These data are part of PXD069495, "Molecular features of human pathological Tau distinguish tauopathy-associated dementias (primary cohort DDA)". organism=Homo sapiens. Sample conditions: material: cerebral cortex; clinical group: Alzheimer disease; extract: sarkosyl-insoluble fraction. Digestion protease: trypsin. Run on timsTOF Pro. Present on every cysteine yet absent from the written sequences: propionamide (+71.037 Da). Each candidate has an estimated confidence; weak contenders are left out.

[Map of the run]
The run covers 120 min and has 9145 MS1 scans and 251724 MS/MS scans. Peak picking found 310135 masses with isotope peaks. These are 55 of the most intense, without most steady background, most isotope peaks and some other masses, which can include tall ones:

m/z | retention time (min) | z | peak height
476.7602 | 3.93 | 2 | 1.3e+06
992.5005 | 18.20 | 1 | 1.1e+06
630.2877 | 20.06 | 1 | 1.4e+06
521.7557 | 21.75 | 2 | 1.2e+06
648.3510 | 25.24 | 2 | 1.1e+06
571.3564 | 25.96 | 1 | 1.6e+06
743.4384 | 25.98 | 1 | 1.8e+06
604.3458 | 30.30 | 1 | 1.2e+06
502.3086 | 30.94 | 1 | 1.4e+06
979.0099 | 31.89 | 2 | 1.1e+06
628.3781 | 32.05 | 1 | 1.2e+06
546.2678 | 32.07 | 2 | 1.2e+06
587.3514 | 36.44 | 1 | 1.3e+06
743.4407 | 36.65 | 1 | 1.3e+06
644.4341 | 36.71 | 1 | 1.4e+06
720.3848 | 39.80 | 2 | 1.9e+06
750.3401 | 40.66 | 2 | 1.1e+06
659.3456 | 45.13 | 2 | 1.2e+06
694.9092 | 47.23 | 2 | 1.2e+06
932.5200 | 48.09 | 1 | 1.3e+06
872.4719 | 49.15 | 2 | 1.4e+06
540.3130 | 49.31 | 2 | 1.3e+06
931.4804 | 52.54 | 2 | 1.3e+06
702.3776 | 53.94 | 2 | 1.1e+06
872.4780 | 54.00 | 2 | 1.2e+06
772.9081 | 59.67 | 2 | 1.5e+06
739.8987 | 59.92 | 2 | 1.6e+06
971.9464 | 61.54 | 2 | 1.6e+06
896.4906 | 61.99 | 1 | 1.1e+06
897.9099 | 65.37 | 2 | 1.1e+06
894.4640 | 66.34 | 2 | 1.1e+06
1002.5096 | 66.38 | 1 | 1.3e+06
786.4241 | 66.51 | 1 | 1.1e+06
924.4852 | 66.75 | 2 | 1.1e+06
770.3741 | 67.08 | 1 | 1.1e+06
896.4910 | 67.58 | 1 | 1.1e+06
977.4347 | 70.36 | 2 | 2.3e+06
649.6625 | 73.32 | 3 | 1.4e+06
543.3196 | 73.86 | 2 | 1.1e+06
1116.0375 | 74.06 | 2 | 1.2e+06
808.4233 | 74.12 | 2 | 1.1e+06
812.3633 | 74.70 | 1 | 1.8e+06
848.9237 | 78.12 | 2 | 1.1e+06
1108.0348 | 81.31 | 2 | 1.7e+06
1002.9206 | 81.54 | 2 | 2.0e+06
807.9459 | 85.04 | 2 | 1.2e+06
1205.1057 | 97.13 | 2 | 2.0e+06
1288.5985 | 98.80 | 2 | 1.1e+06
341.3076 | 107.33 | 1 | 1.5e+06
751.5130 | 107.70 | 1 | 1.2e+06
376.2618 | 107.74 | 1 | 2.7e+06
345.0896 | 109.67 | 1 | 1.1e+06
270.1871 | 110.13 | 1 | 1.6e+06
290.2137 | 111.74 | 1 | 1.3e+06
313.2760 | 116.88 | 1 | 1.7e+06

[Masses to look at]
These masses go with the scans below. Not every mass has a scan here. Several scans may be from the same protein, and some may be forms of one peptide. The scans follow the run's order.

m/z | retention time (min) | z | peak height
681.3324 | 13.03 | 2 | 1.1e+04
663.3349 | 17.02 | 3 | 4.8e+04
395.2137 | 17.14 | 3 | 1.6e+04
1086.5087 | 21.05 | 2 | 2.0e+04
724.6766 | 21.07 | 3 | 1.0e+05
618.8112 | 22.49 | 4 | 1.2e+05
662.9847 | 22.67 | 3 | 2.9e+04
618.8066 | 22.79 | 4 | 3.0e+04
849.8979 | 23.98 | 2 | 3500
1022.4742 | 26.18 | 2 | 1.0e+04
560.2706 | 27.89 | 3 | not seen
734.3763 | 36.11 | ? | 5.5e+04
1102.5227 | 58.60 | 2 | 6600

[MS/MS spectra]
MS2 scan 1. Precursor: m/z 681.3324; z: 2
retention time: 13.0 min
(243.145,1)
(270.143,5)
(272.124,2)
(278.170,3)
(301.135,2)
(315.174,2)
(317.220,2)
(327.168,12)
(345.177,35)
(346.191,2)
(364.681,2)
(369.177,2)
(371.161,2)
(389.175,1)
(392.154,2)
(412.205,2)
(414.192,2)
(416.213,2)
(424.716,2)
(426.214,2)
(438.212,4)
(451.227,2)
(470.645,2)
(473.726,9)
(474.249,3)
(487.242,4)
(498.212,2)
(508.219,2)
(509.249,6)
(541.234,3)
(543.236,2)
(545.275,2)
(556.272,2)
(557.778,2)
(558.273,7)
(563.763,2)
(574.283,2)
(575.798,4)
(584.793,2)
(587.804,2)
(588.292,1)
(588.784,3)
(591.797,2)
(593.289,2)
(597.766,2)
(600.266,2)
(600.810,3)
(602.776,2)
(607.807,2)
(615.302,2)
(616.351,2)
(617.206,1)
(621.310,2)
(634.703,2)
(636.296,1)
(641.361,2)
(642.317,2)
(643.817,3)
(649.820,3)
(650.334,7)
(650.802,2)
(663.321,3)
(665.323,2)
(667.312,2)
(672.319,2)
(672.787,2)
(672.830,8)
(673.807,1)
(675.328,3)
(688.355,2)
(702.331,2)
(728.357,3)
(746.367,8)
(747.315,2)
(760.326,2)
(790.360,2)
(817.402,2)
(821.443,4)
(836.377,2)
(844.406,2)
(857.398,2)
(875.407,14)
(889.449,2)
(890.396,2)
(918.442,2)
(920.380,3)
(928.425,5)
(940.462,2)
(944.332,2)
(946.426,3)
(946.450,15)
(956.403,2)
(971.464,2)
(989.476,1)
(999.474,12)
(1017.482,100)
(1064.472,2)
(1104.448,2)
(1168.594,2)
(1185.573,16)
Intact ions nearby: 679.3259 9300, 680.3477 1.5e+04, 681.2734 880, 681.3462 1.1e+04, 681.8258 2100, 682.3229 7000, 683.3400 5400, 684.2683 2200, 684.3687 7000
What it could be:
#1 KGEGTTTAEAAPATG: very high, 99%
Ions assigned: internal PAT at 270.143; internal AEA at 272.124; y4-H2O at 327.168; y4 at 345.177; b8-H2O^2+ at 364.681; internal EAAP at 369.177; y5 at 416.213; b9^2+ at 438.212; b10^2+ at 473.726; b11^2+ at 509.249; b6-H2O at 556.272; b12^2+ at 557.778; b6 at 574.283; b13^2+ at 593.289; b14^2+ at 643.817; precursor-H2O^2+ at 672.319; b7 at 675.328; b8-H2O at 728.357; b8 at 746.367; b9-H2O at 857.398; b9 at 875.407; b10-H2O at 928.425; b10 at 946.450; b11-H2O at 999.474; b11 at 1017.482; b13 at 1185.573

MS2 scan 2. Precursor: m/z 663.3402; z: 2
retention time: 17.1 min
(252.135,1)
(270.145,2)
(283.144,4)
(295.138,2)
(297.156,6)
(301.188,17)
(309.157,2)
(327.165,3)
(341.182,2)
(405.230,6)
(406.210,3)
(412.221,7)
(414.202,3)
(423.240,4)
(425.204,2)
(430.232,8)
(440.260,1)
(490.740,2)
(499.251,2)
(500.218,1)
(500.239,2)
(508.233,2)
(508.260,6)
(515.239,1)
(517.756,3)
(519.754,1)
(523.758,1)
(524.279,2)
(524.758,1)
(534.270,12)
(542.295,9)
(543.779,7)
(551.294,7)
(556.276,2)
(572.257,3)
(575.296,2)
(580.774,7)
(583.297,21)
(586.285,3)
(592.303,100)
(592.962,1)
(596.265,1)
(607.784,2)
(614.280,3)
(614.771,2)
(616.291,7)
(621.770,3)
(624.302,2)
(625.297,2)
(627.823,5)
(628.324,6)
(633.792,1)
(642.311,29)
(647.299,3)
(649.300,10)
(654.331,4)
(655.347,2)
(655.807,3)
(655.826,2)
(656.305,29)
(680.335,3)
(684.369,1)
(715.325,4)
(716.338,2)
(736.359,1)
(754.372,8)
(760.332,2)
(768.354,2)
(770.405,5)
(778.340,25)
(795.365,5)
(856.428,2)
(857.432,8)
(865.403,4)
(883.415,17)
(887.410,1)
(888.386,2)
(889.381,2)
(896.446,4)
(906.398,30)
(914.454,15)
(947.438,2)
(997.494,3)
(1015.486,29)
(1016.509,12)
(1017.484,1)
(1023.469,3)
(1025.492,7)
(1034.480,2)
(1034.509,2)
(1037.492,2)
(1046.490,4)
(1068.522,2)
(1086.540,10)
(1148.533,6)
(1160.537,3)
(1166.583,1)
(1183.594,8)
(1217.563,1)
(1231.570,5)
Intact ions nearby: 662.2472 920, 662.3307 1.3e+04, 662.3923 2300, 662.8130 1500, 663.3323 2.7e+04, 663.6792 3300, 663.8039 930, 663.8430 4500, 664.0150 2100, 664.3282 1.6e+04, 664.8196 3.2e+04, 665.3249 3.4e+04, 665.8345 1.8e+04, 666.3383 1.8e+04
What it could be:
#1 AAPATGSKPDEPGK: very high, 99%
Ions assigned: internal PAT-H2O at 252.135; internal PAT at 270.145; y3 at 301.188; internal PATG at 327.165; internal KPD at 341.182; b5 at 412.221; internal PATGS at 414.202; y4 at 430.232; y10-H2O^2+ at 499.251; y10^2+ at 508.260; internal PATGSK at 542.295; y11^2+ at 543.779; b7 at 556.276; y12-H2O^2+ at 583.297; y12^2+ at 592.303; y6-H2O at 624.302; y13^2+ at 627.823; y13^2+ isotope at 628.324; y6 at 642.311; precursor-H2O^2+ at 654.331; b8 at 684.369; y7 at 770.405; y8 at 857.432; b10 at 896.446; y9 at 914.454; y10-H2O at 997.494; b11 at 1025.492; y11-H2O at 1068.522; y11 at 1086.540; y12-NH3 at 1166.583; y12 at 1183.594

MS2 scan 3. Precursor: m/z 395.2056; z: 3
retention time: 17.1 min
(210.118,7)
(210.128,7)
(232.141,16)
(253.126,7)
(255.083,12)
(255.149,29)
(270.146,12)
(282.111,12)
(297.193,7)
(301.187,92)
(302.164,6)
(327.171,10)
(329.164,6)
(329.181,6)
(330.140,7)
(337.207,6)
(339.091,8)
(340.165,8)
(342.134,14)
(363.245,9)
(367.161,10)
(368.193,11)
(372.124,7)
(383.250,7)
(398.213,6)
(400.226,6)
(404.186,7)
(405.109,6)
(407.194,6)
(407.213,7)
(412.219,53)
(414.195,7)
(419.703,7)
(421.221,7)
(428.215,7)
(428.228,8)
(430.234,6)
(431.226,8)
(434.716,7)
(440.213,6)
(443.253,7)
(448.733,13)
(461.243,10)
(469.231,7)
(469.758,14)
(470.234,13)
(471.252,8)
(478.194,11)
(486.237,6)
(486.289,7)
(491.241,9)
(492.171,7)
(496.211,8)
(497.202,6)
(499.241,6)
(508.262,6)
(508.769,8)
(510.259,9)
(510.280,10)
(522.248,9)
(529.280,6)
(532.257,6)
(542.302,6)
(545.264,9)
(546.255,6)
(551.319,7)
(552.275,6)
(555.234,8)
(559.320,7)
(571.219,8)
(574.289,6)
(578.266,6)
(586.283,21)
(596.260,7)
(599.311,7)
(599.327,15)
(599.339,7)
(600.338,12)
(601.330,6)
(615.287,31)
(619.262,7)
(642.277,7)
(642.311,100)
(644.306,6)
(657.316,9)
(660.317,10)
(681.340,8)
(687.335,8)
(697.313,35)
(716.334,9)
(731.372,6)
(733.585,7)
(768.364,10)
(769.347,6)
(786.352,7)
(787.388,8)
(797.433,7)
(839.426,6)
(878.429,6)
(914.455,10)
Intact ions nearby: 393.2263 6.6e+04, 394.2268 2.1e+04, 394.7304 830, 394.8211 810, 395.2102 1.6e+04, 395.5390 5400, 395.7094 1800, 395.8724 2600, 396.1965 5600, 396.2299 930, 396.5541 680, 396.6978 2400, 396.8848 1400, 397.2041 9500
Relative to scan 2, this peptide measures about 142.07 Da lighter. Recurring here: scan 2's y3, y4, y6, y9 and y10^2+. Shifted by that mass: that scan's b5 to 270.146 (b3 here), b7 to 414.195 (b5 here), b8 to 542.302 (b6 here).
What it could be:
#1 PATGSKPDEPGK: very high, 99%
Ions assigned: b3 at 270.146; y3 at 301.187; b4 at 327.171; internal PDE at 342.134; y4-H2O at 412.219; b5 at 414.195; internal SKPD at 428.215; y4 at 430.234; y9-H2O^2+ at 448.733; internal PDEPG at 496.211; y10^2+ at 508.262; b6 at 542.302; y5 at 545.264; y6 at 642.311; y8-H2O at 839.426; y9 at 914.455

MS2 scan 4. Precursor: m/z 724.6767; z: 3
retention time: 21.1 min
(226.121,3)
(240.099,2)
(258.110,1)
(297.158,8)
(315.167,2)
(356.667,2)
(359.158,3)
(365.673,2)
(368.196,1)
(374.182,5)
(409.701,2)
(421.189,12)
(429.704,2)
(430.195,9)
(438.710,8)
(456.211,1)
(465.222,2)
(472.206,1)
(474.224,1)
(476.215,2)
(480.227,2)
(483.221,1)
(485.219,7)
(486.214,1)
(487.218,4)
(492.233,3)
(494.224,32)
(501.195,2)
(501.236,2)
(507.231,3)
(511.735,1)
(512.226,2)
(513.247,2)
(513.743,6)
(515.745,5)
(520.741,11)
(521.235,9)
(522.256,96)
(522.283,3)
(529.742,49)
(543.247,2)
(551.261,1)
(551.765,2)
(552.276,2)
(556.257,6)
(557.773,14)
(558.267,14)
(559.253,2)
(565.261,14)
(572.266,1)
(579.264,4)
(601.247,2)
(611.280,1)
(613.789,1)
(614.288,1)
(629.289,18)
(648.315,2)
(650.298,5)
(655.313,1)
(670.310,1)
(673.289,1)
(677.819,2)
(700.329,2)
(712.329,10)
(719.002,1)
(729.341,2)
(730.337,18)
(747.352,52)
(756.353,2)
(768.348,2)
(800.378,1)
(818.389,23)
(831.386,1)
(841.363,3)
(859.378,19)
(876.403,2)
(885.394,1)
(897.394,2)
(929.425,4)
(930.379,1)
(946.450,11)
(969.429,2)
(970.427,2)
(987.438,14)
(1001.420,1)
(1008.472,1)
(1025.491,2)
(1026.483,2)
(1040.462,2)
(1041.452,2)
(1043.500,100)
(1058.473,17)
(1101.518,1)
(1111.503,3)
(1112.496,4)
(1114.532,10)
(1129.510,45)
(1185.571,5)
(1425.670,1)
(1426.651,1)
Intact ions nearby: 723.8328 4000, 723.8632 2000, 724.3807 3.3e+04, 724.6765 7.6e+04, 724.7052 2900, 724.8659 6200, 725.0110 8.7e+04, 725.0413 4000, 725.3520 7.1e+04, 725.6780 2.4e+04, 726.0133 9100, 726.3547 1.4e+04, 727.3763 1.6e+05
What it could be:
#1 KGEGDAATEQAAPQAPASSEEK: very high, 99%
Ions assigned: internal PQ at 226.121; internal EQ-H2O at 240.099; internal EQ at 258.110; b3-H2O at 297.158; b3 at 315.167; b8-H2O^2+ at 356.667; internal TEQ at 359.158; b8^2+ at 365.673; internal QAAP at 368.196; y7^2+ at 374.182; y8^2+ at 409.701; b9-H2O^2+ at 421.189; b9^2+ at 430.195; y9-NH3^2+ at 465.222; internal PASSE at 472.206; y4-H2O at 474.224; b10-H2O^2+ at 485.219; b5 at 487.218; y4 at 492.233; b10^2+ at 494.224; y10-H2O^2+ at 513.247; y10-NH3^2+ at 513.743; b11-H2O^2+ at 520.741; b11-NH3^2+ at 521.235; y10^2+ at 522.256; b11^2+ at 529.742; internal PQAPAS at 552.276; b12-H2O^2+ at 556.257; y11^2+ at 557.773; b12^2+ at 565.261; y5 at 579.264; internal PASSEE at 601.247; b7-H2O at 611.280; b13^2+ at 613.789; b13^2+ isotope at 614.288; b7 at 629.289; y13-H2O^2+ at 648.315; y6 at 650.298; b14^2+ at 677.819; b8-H2O at 712.329; precursor-NH3^3+ at 719.002; y7-H2O at 729.341; b8 at 730.337; y7 at 747.352; y8-H2O at 800.378; y8 at 818.389; a9 at 831.386; b9-H2O at 841.363; b9 at 859.378; y19^2+ at 929.425; y9 at 946.450; b10-H2O at 969.429; b10-NH3 at 970.427; b10 at 987.438; y10-H2O at 1025.491; y10-NH3 at 1026.483; b11-H2O at 1040.462; b11-NH3 at 1041.452; y10 at 1043.500; b11 at 1058.473; a12 at 1101.518; b12-H2O at 1111.503; b12-NH3 at 1112.496; y11 at 1114.532; b12 at 1129.510; y12 at 1185.571; b15 at 1425.670

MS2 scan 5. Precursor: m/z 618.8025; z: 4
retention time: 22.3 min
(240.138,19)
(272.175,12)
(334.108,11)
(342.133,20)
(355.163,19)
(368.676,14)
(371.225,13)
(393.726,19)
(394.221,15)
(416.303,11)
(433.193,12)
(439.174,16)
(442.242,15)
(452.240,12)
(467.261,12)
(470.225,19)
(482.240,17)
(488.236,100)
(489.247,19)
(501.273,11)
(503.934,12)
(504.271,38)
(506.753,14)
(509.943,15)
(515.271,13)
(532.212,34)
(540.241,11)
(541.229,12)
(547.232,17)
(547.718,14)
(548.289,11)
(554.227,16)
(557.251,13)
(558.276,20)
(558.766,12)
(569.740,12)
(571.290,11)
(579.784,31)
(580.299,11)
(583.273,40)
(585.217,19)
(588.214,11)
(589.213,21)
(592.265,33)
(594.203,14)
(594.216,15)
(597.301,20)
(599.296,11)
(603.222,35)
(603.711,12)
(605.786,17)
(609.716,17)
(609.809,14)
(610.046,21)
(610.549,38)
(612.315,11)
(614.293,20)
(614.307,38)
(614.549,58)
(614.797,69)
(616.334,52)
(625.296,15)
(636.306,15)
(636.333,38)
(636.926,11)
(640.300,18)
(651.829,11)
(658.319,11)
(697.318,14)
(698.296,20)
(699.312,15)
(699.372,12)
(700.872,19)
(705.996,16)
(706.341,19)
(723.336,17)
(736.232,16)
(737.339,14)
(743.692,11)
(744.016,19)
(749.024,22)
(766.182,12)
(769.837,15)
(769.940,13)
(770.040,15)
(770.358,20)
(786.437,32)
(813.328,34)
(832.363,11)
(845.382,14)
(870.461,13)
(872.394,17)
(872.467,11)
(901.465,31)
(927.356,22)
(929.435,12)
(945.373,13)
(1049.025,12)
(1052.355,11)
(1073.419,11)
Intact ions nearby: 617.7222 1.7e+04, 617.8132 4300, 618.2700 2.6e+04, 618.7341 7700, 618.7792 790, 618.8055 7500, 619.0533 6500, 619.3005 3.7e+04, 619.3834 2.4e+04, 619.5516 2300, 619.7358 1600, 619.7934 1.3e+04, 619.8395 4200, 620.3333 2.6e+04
What it could be:
#1 QVEKN(+0.98)DDDQKIEQDGIKPEDK: moderate, 75%
#2 Q(+0.98)VEKNDDDQKIEQDGIKPEDK: very low, 20%
Localization is not certain.
Ions assigned under the best match: internal PED at 342.133; y7^2+ at 393.726; y12^3+ at 467.261; y4-H2O at 470.225; y4 at 488.236; y9-NH3^2+ at 506.753; y13^3+ at 509.943; y9^2+ at 515.271; y14^3+ at 548.289; y10^2+ at 579.784; b5-NH3 at 583.273; b10-H2O^2+ at 592.265; y5-NH3 at 599.296; precursor-H2O^4+ at 614.293; precursor-NH3^4+ at 614.549; precursor-NH3^4+ isotope at 614.797; y5 at 616.334; y11^2+ at 636.333; b6-H2O at 697.318; b6-NH3 at 698.296; y18^3+ at 705.996; y19^3+ at 749.024; y7 at 786.437; b7-NH3 at 813.328; b15^2+ at 872.394; y8 at 901.465; b8-H2O at 927.356; b8 at 945.373; b9 at 1073.419

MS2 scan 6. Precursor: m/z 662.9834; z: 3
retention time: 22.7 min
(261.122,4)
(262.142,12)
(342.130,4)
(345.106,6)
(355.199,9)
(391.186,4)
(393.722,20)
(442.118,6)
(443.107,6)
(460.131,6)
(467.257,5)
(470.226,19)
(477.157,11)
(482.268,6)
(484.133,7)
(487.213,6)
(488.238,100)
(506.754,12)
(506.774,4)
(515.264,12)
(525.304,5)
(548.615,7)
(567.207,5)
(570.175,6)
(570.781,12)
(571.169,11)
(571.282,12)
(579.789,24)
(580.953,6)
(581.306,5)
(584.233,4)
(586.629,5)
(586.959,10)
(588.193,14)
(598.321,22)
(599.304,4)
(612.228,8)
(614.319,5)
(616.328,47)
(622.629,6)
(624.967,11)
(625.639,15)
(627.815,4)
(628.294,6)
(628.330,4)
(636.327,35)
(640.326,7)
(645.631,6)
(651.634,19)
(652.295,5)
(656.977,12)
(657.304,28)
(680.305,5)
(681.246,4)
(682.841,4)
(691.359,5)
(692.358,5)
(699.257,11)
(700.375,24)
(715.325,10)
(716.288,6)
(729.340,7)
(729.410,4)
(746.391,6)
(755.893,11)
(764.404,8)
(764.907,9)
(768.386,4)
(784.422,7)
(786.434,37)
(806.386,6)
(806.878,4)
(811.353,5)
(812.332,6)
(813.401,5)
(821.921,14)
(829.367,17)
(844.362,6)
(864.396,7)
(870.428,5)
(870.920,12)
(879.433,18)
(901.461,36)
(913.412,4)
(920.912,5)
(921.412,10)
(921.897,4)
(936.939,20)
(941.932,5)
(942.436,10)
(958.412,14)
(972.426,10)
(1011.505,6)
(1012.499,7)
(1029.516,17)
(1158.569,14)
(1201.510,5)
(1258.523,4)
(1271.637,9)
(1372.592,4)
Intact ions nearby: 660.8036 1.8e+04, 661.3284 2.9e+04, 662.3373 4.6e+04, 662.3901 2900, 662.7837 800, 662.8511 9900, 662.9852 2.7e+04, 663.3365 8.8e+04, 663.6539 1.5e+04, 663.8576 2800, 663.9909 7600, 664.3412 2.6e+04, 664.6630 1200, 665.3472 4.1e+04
What it could be:
#1 NDDDQKIEQDGIKPEDK: very high, 99%
Ions assigned: y2 at 262.142; internal PED at 342.130; b3 at 345.106; internal KPE at 355.199; y3 at 391.186; y7^2+ at 393.722; b4-H2O at 442.118; b4-NH3 at 443.107; b4 at 460.131; y4-H2O at 470.226; internal DDQK at 487.213; y4 at 488.238; y9-NH3^2+ at 506.754; y9^2+ at 515.264; b5-H2O at 570.175; y10-H2O^2+ at 570.781; b5-NH3 at 571.169; y10-NH3^2+ at 571.282; y10^2+ at 579.789; b5 at 588.193; y5-H2O at 598.321; y5-NH3 at 599.304; y5 at 616.328; y16^3+ at 624.967; y11-NH3^2+ at 627.815; y11^2+ at 636.327; precursor-H2O^3+ at 656.977; precursor-NH3^3+ at 657.304; y12-H2O^2+ at 691.359; b6-NH3 at 699.257; y12^2+ at 700.375; b6 at 716.288; y6 at 729.410; y13-NH3^2+ at 755.893; y13^2+ at 764.404; y13^2+ isotope at 764.907; y7 at 786.434; b7-H2O at 811.353; b7-NH3 at 812.332; y14-NH3^2+ at 813.401; y14^2+ at 821.921; b7 at 829.367; y15-H2O^2+ at 870.428; y15-NH3^2+ at 870.920; y15^2+ at 879.433; y8 at 901.461; b16^2+ at 920.912; b16^2+ isotope at 921.412; y16^2+ at 936.939; b8 at 958.412; y9-H2O at 1011.505; y9-NH3 at 1012.499; y9 at 1029.516; y10 at 1158.569; b10 at 1201.510; b11 at 1258.523; y11 at 1271.637

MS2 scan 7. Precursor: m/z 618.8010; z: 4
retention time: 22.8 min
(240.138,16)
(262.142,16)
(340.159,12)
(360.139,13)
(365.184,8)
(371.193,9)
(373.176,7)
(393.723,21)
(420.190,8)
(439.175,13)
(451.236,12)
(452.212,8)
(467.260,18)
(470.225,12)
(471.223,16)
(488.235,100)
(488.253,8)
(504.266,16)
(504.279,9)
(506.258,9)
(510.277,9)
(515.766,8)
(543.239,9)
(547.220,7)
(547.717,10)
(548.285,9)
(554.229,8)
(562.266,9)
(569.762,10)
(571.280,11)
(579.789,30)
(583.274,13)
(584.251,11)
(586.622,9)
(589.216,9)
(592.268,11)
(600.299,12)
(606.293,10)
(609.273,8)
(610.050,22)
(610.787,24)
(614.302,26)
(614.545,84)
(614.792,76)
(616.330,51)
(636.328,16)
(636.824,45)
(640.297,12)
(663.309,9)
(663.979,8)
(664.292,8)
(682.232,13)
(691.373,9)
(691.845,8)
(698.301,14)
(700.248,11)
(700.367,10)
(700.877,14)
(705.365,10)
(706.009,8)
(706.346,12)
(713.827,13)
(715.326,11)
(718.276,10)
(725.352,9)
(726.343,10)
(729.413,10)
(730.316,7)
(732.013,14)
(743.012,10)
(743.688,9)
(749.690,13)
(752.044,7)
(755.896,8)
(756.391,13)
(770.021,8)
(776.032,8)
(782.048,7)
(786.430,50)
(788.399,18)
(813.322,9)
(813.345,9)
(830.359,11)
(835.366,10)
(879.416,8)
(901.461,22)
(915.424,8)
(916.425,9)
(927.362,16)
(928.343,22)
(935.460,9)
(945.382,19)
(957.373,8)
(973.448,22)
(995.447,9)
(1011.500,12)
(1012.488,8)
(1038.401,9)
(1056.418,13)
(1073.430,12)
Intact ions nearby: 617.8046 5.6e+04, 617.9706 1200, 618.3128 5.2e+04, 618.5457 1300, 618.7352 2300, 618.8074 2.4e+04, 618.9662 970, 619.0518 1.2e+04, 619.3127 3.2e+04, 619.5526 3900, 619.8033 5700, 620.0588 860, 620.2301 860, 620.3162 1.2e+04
Against scan 6, this peptide measures about 485.25 Da heavier. The peaks in common include that scan's y6, y7, y7^2+, y8, y10^2+, y11^2+, y12^2+ and y15^2+. Moved by the same mass: that scan's b3 to 830.359 (b7 here), b4 to 945.382 (b8 here), b5 to 1073.430 (b9 here).
What it could be:
#1 QVEKN(+0.98)DDDQKIEQDGIKPEDK: high, 95%
Ions assigned: y2 at 262.142; internal IEQ at 371.193; y3-H2O at 373.176; y7^2+ at 393.723; y8^2+ at 451.236; y12^3+ at 467.260; y4-H2O at 470.225; y4 at 488.235; y9-H2O^2+ at 506.258; y14^3+ at 548.285; y10-NH3^2+ at 571.280; y10^2+ at 579.789; b5-NH3 at 583.274; y15^3+ at 586.622; b10-H2O^2+ at 592.268; b5 at 600.299; precursor-H2O^4+ at 614.302; precursor-NH3^4+ at 614.545; precursor-NH3^4+ isotope at 614.792; y5 at 616.330; y11^2+ at 636.328; y17^3+ at 663.309; y12-H2O^2+ at 691.373; b6-NH3 at 698.301; y12^2+ at 700.367; y18^3+ at 706.009; y18^3+ isotope at 706.346; b12-NH3^2+ at 713.827; b6 at 715.326; y6 at 729.413; y13-NH3^2+ at 755.896; y13-NH3^2+ isotope at 756.391; b20^3+ at 776.032; y20^3+ at 782.048; y7 at 786.430; b7-NH3 at 813.322; b7 at 830.359; b14-NH3^2+ at 835.366; y15^2+ at 879.416; y8 at 901.461; b8-H2O at 927.362; b8-NH3 at 928.343; b8 at 945.382; y9-H2O at 1011.500; y9-NH3 at 1012.488; b9-NH3 at 1056.418; b9 at 1073.430

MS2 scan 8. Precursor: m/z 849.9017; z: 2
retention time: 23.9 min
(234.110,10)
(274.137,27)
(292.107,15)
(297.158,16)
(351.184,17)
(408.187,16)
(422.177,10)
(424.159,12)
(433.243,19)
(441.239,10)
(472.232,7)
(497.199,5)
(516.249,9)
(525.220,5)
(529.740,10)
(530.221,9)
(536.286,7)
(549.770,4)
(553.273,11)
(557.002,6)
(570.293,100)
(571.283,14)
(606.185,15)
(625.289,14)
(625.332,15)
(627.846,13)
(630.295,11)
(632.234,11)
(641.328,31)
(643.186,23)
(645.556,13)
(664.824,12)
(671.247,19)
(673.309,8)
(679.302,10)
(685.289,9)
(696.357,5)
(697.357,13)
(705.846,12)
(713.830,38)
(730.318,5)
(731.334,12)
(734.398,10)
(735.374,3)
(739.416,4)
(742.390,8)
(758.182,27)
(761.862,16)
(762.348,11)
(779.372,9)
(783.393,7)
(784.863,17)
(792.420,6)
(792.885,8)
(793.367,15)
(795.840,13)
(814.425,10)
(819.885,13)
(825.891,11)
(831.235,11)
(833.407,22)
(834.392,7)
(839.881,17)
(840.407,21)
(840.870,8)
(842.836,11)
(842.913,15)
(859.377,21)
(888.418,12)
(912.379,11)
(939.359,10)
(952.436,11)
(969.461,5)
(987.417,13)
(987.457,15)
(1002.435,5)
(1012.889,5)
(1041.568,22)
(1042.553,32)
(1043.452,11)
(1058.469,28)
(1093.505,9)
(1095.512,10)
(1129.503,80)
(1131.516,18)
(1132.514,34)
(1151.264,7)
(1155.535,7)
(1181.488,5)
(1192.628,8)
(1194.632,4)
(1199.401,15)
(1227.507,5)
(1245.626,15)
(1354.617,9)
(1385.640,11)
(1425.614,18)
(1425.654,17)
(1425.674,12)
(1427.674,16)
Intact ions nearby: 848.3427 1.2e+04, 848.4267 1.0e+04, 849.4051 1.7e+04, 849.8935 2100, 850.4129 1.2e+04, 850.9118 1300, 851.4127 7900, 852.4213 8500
Compared with scan 4, the neutral mass is about 473.22 Da lighter. Recurring here: scan 4's b9, b10, b11, b11^2+, b12 and b15. Shifted by that mass: scan 4's y7 to 274.137 (y3 here), y10 to 570.293 (y6 here).
What it could be:
#1 KGEGDAATEQAAPQAPAS: high, 85%
Ions assigned: y3 at 274.137; b3-H2O at 297.158; b11^2+ at 529.740; y6 at 570.293; y7 at 641.328; b16^2+ at 761.862; y9 at 840.407; b9 at 859.377; y10-NH3 at 952.436; y10 at 969.461; b10 at 987.457; b11 at 1058.469; b12 at 1129.503; b14 at 1354.617; b15 at 1425.654

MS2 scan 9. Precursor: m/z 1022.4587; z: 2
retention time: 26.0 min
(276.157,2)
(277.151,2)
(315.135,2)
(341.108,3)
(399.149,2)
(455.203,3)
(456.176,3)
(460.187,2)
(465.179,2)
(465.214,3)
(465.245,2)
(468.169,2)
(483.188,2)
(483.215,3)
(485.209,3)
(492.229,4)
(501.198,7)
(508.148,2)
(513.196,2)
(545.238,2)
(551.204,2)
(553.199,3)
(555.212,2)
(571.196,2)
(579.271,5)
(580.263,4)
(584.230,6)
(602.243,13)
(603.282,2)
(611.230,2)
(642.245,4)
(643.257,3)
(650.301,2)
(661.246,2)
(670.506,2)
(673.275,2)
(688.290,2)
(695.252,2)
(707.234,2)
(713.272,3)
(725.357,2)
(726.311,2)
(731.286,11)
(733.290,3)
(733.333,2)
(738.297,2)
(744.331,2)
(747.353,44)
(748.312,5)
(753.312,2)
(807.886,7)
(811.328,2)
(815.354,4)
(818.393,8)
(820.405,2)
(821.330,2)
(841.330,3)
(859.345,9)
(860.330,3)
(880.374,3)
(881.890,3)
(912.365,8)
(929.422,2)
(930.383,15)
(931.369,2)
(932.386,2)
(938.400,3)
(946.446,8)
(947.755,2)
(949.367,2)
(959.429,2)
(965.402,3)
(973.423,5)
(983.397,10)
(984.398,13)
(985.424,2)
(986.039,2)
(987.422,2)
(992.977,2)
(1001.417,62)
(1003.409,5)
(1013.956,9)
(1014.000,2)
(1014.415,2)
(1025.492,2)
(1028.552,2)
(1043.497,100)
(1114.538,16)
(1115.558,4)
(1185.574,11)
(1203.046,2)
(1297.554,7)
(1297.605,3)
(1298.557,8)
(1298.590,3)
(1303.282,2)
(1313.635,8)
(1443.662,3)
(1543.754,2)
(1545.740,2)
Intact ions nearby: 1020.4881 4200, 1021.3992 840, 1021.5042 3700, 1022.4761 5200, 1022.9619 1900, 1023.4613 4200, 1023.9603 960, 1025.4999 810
Compared with scan 4, this peptide measures about 128.11 Da lighter. Recurring here: that scan's y6, y7, y8, y9, y10, y11, y12 and y19^2+. Shifted by that mass: scan 4's b8 to 602.243 (b7 here), b9 to 731.286 (b8 here), b10 to 859.345 (b9 here), b11 to 930.383 (b10 here), b12 to 1001.417 (b11 here).
What it could be:
#1 GEGDAATEQAAPQAPASSEEK: very high, 99%
Ions assigned: y2 at 276.157; b4-H2O at 341.108; internal PQAPA at 465.245; b6-H2O at 483.188; y4 at 492.229; b6 at 501.198; y5 at 579.271; b7-H2O at 584.230; b7 at 602.243; y6 at 650.301; b8-H2O at 713.272; b8 at 731.286; y7 at 747.353; y16^2+ at 807.886; y8 at 818.393; b9-H2O at 841.330; b9 at 859.345; b10-H2O at 912.365; y19^2+ at 929.422; b10 at 930.383; y9 at 946.446; a11 at 973.423; b11-H2O at 983.397; b11-NH3 at 984.398; y20-NH3^2+ at 985.424; b11 at 1001.417; precursor-NH3^2+ at 1013.956; y10-H2O at 1025.492; y10 at 1043.497; y11 at 1114.538; y12 at 1185.574; b14 at 1297.554; b14 isotope at 1298.557; y13 at 1313.635

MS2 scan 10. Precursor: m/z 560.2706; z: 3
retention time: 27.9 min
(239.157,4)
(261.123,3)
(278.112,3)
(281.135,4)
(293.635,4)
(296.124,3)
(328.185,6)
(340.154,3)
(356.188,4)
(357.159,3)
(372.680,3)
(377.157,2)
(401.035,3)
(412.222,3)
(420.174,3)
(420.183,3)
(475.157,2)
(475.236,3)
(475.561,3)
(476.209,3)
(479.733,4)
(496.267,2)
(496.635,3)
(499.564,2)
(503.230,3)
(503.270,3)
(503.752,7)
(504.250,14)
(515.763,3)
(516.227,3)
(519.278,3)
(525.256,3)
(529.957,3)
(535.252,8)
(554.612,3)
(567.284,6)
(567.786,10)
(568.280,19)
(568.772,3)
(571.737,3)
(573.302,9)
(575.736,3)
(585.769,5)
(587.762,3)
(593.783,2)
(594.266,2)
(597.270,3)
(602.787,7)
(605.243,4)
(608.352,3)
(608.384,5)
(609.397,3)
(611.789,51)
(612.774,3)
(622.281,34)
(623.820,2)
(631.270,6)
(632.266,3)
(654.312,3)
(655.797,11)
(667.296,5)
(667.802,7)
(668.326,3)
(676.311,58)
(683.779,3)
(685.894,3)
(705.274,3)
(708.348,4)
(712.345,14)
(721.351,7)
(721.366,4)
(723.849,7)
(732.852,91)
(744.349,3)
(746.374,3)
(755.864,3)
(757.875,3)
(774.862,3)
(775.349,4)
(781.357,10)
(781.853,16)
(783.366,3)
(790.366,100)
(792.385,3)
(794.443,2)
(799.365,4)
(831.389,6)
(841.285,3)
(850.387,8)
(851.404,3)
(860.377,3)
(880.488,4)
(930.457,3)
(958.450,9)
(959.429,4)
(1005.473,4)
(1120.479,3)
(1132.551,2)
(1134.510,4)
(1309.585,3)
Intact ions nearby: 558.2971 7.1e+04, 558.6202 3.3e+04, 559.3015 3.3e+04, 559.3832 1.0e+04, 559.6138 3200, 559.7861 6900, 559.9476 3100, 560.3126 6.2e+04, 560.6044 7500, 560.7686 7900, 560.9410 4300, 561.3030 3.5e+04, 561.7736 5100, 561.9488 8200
What it could be:
#1 VDLESEREVSSSEGR: very high, 99%
Ions assigned: b3 at 328.185; b8^2+ at 479.733; y9^2+ at 503.752; y5 at 535.252; y11-H2O^2+ at 602.787; y11^2+ at 611.789; y6 at 622.281; y12-NH3^2+ at 667.802; y12^2+ at 676.311; y7 at 721.351; y13-H2O^2+ at 723.849; y13^2+ at 732.852; y14-H2O^2+ at 781.357; y14-NH3^2+ at 781.853; y14^2+ at 790.366; y8 at 850.387; a8 at 930.457; b8 at 958.450

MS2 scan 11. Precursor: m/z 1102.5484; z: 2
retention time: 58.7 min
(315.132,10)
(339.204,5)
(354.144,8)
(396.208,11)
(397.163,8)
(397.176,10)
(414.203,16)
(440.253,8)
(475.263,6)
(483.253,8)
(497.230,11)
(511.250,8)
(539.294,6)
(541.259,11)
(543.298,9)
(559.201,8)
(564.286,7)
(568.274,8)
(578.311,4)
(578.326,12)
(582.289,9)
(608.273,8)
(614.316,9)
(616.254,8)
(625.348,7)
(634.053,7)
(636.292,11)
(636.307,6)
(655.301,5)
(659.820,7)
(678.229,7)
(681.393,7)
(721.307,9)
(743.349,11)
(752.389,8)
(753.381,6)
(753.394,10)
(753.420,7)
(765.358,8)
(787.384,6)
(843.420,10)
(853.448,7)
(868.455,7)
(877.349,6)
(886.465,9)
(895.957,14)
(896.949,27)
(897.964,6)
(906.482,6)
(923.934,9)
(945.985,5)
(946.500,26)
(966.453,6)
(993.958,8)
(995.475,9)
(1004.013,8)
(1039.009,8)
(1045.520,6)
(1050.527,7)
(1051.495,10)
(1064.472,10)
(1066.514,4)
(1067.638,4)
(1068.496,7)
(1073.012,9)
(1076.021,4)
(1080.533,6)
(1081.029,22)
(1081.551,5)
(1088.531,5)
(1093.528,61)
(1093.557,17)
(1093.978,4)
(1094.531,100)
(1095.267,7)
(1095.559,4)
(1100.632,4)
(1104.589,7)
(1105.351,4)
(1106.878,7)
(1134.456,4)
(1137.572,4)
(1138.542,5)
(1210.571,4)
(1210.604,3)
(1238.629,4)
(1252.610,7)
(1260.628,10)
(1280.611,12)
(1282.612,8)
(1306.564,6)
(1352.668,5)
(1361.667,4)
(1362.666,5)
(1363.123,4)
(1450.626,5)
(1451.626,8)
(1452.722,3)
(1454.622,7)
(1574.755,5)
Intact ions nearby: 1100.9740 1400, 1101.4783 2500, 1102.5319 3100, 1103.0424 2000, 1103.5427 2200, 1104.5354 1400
What it could be:
#1 QADVPAAVTAAAATTPAAEDAAAK with a sodium ion in place of a proton (+21.982 Da); the site is not settled: low, 40%
Ions assigned: b3 at 315.132; internal VPAA at 339.204; b4-NH3 at 397.176; b4 at 414.203; internal PAAVT at 440.253; y5 at 497.230; b5 at 511.250; b6-H2O at 564.286; b6 at 582.289; y6-H2O at 608.273; b7-NH3 at 636.292; b8 at 752.389; b9 at 853.448; y20^2+ at 895.957; b10-H2O at 906.482; y10 at 966.453; precursor-H2O^2+ at 1093.528; b13 at 1137.572; y12 at 1138.542; b14 at 1238.629; y14 at 1280.611; y16 at 1452.722

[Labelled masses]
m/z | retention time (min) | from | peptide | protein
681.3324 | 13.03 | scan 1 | KGEGTTTAEAAPATG | GAP43
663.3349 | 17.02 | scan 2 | AAPATGSKPDEPGK | GAP43
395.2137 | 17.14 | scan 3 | PATGSKPDEPGK | GAP43
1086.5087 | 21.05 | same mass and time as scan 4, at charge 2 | KGEGDAATEQAAPQAPASSEEK | GAP43
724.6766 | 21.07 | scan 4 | KGEGDAATEQAAPQAPASSEEK | GAP43
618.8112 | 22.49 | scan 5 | QVEKN(+0.98)DDDQKIEQDGIKPEDK (site uncertain) | GAP43
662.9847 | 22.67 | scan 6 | NDDDQKIEQDGIKPEDK | GAP43
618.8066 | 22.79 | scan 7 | QVEKN(+0.98)DDDQKIEQDGIKPEDK | GAP43
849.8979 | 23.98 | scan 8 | KGEGDAATEQAAPQAPAS | GAP43
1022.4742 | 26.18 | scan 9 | GEGDAATEQAAPQAPASSEEK | GAP43
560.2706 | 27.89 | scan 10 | VDLESEREVSSSEGR | RAP2A
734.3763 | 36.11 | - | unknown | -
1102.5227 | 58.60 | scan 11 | QADVPAAVTAAAATTPAAEDAAAK with a sodium ion in place of a proton (+21.982 Da) (unlocalised) (only a guess) | GAP43, if the peptide is right

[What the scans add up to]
- Scans 1, 2, 3, 4, 5, 6, 7, 8 and 9: 8 peptides of Neuromodulin (GAP43, P17677). These scans cover residues 10-30, 81-103 and 113-134 of its 238 residues. Scan 11 may belong here too.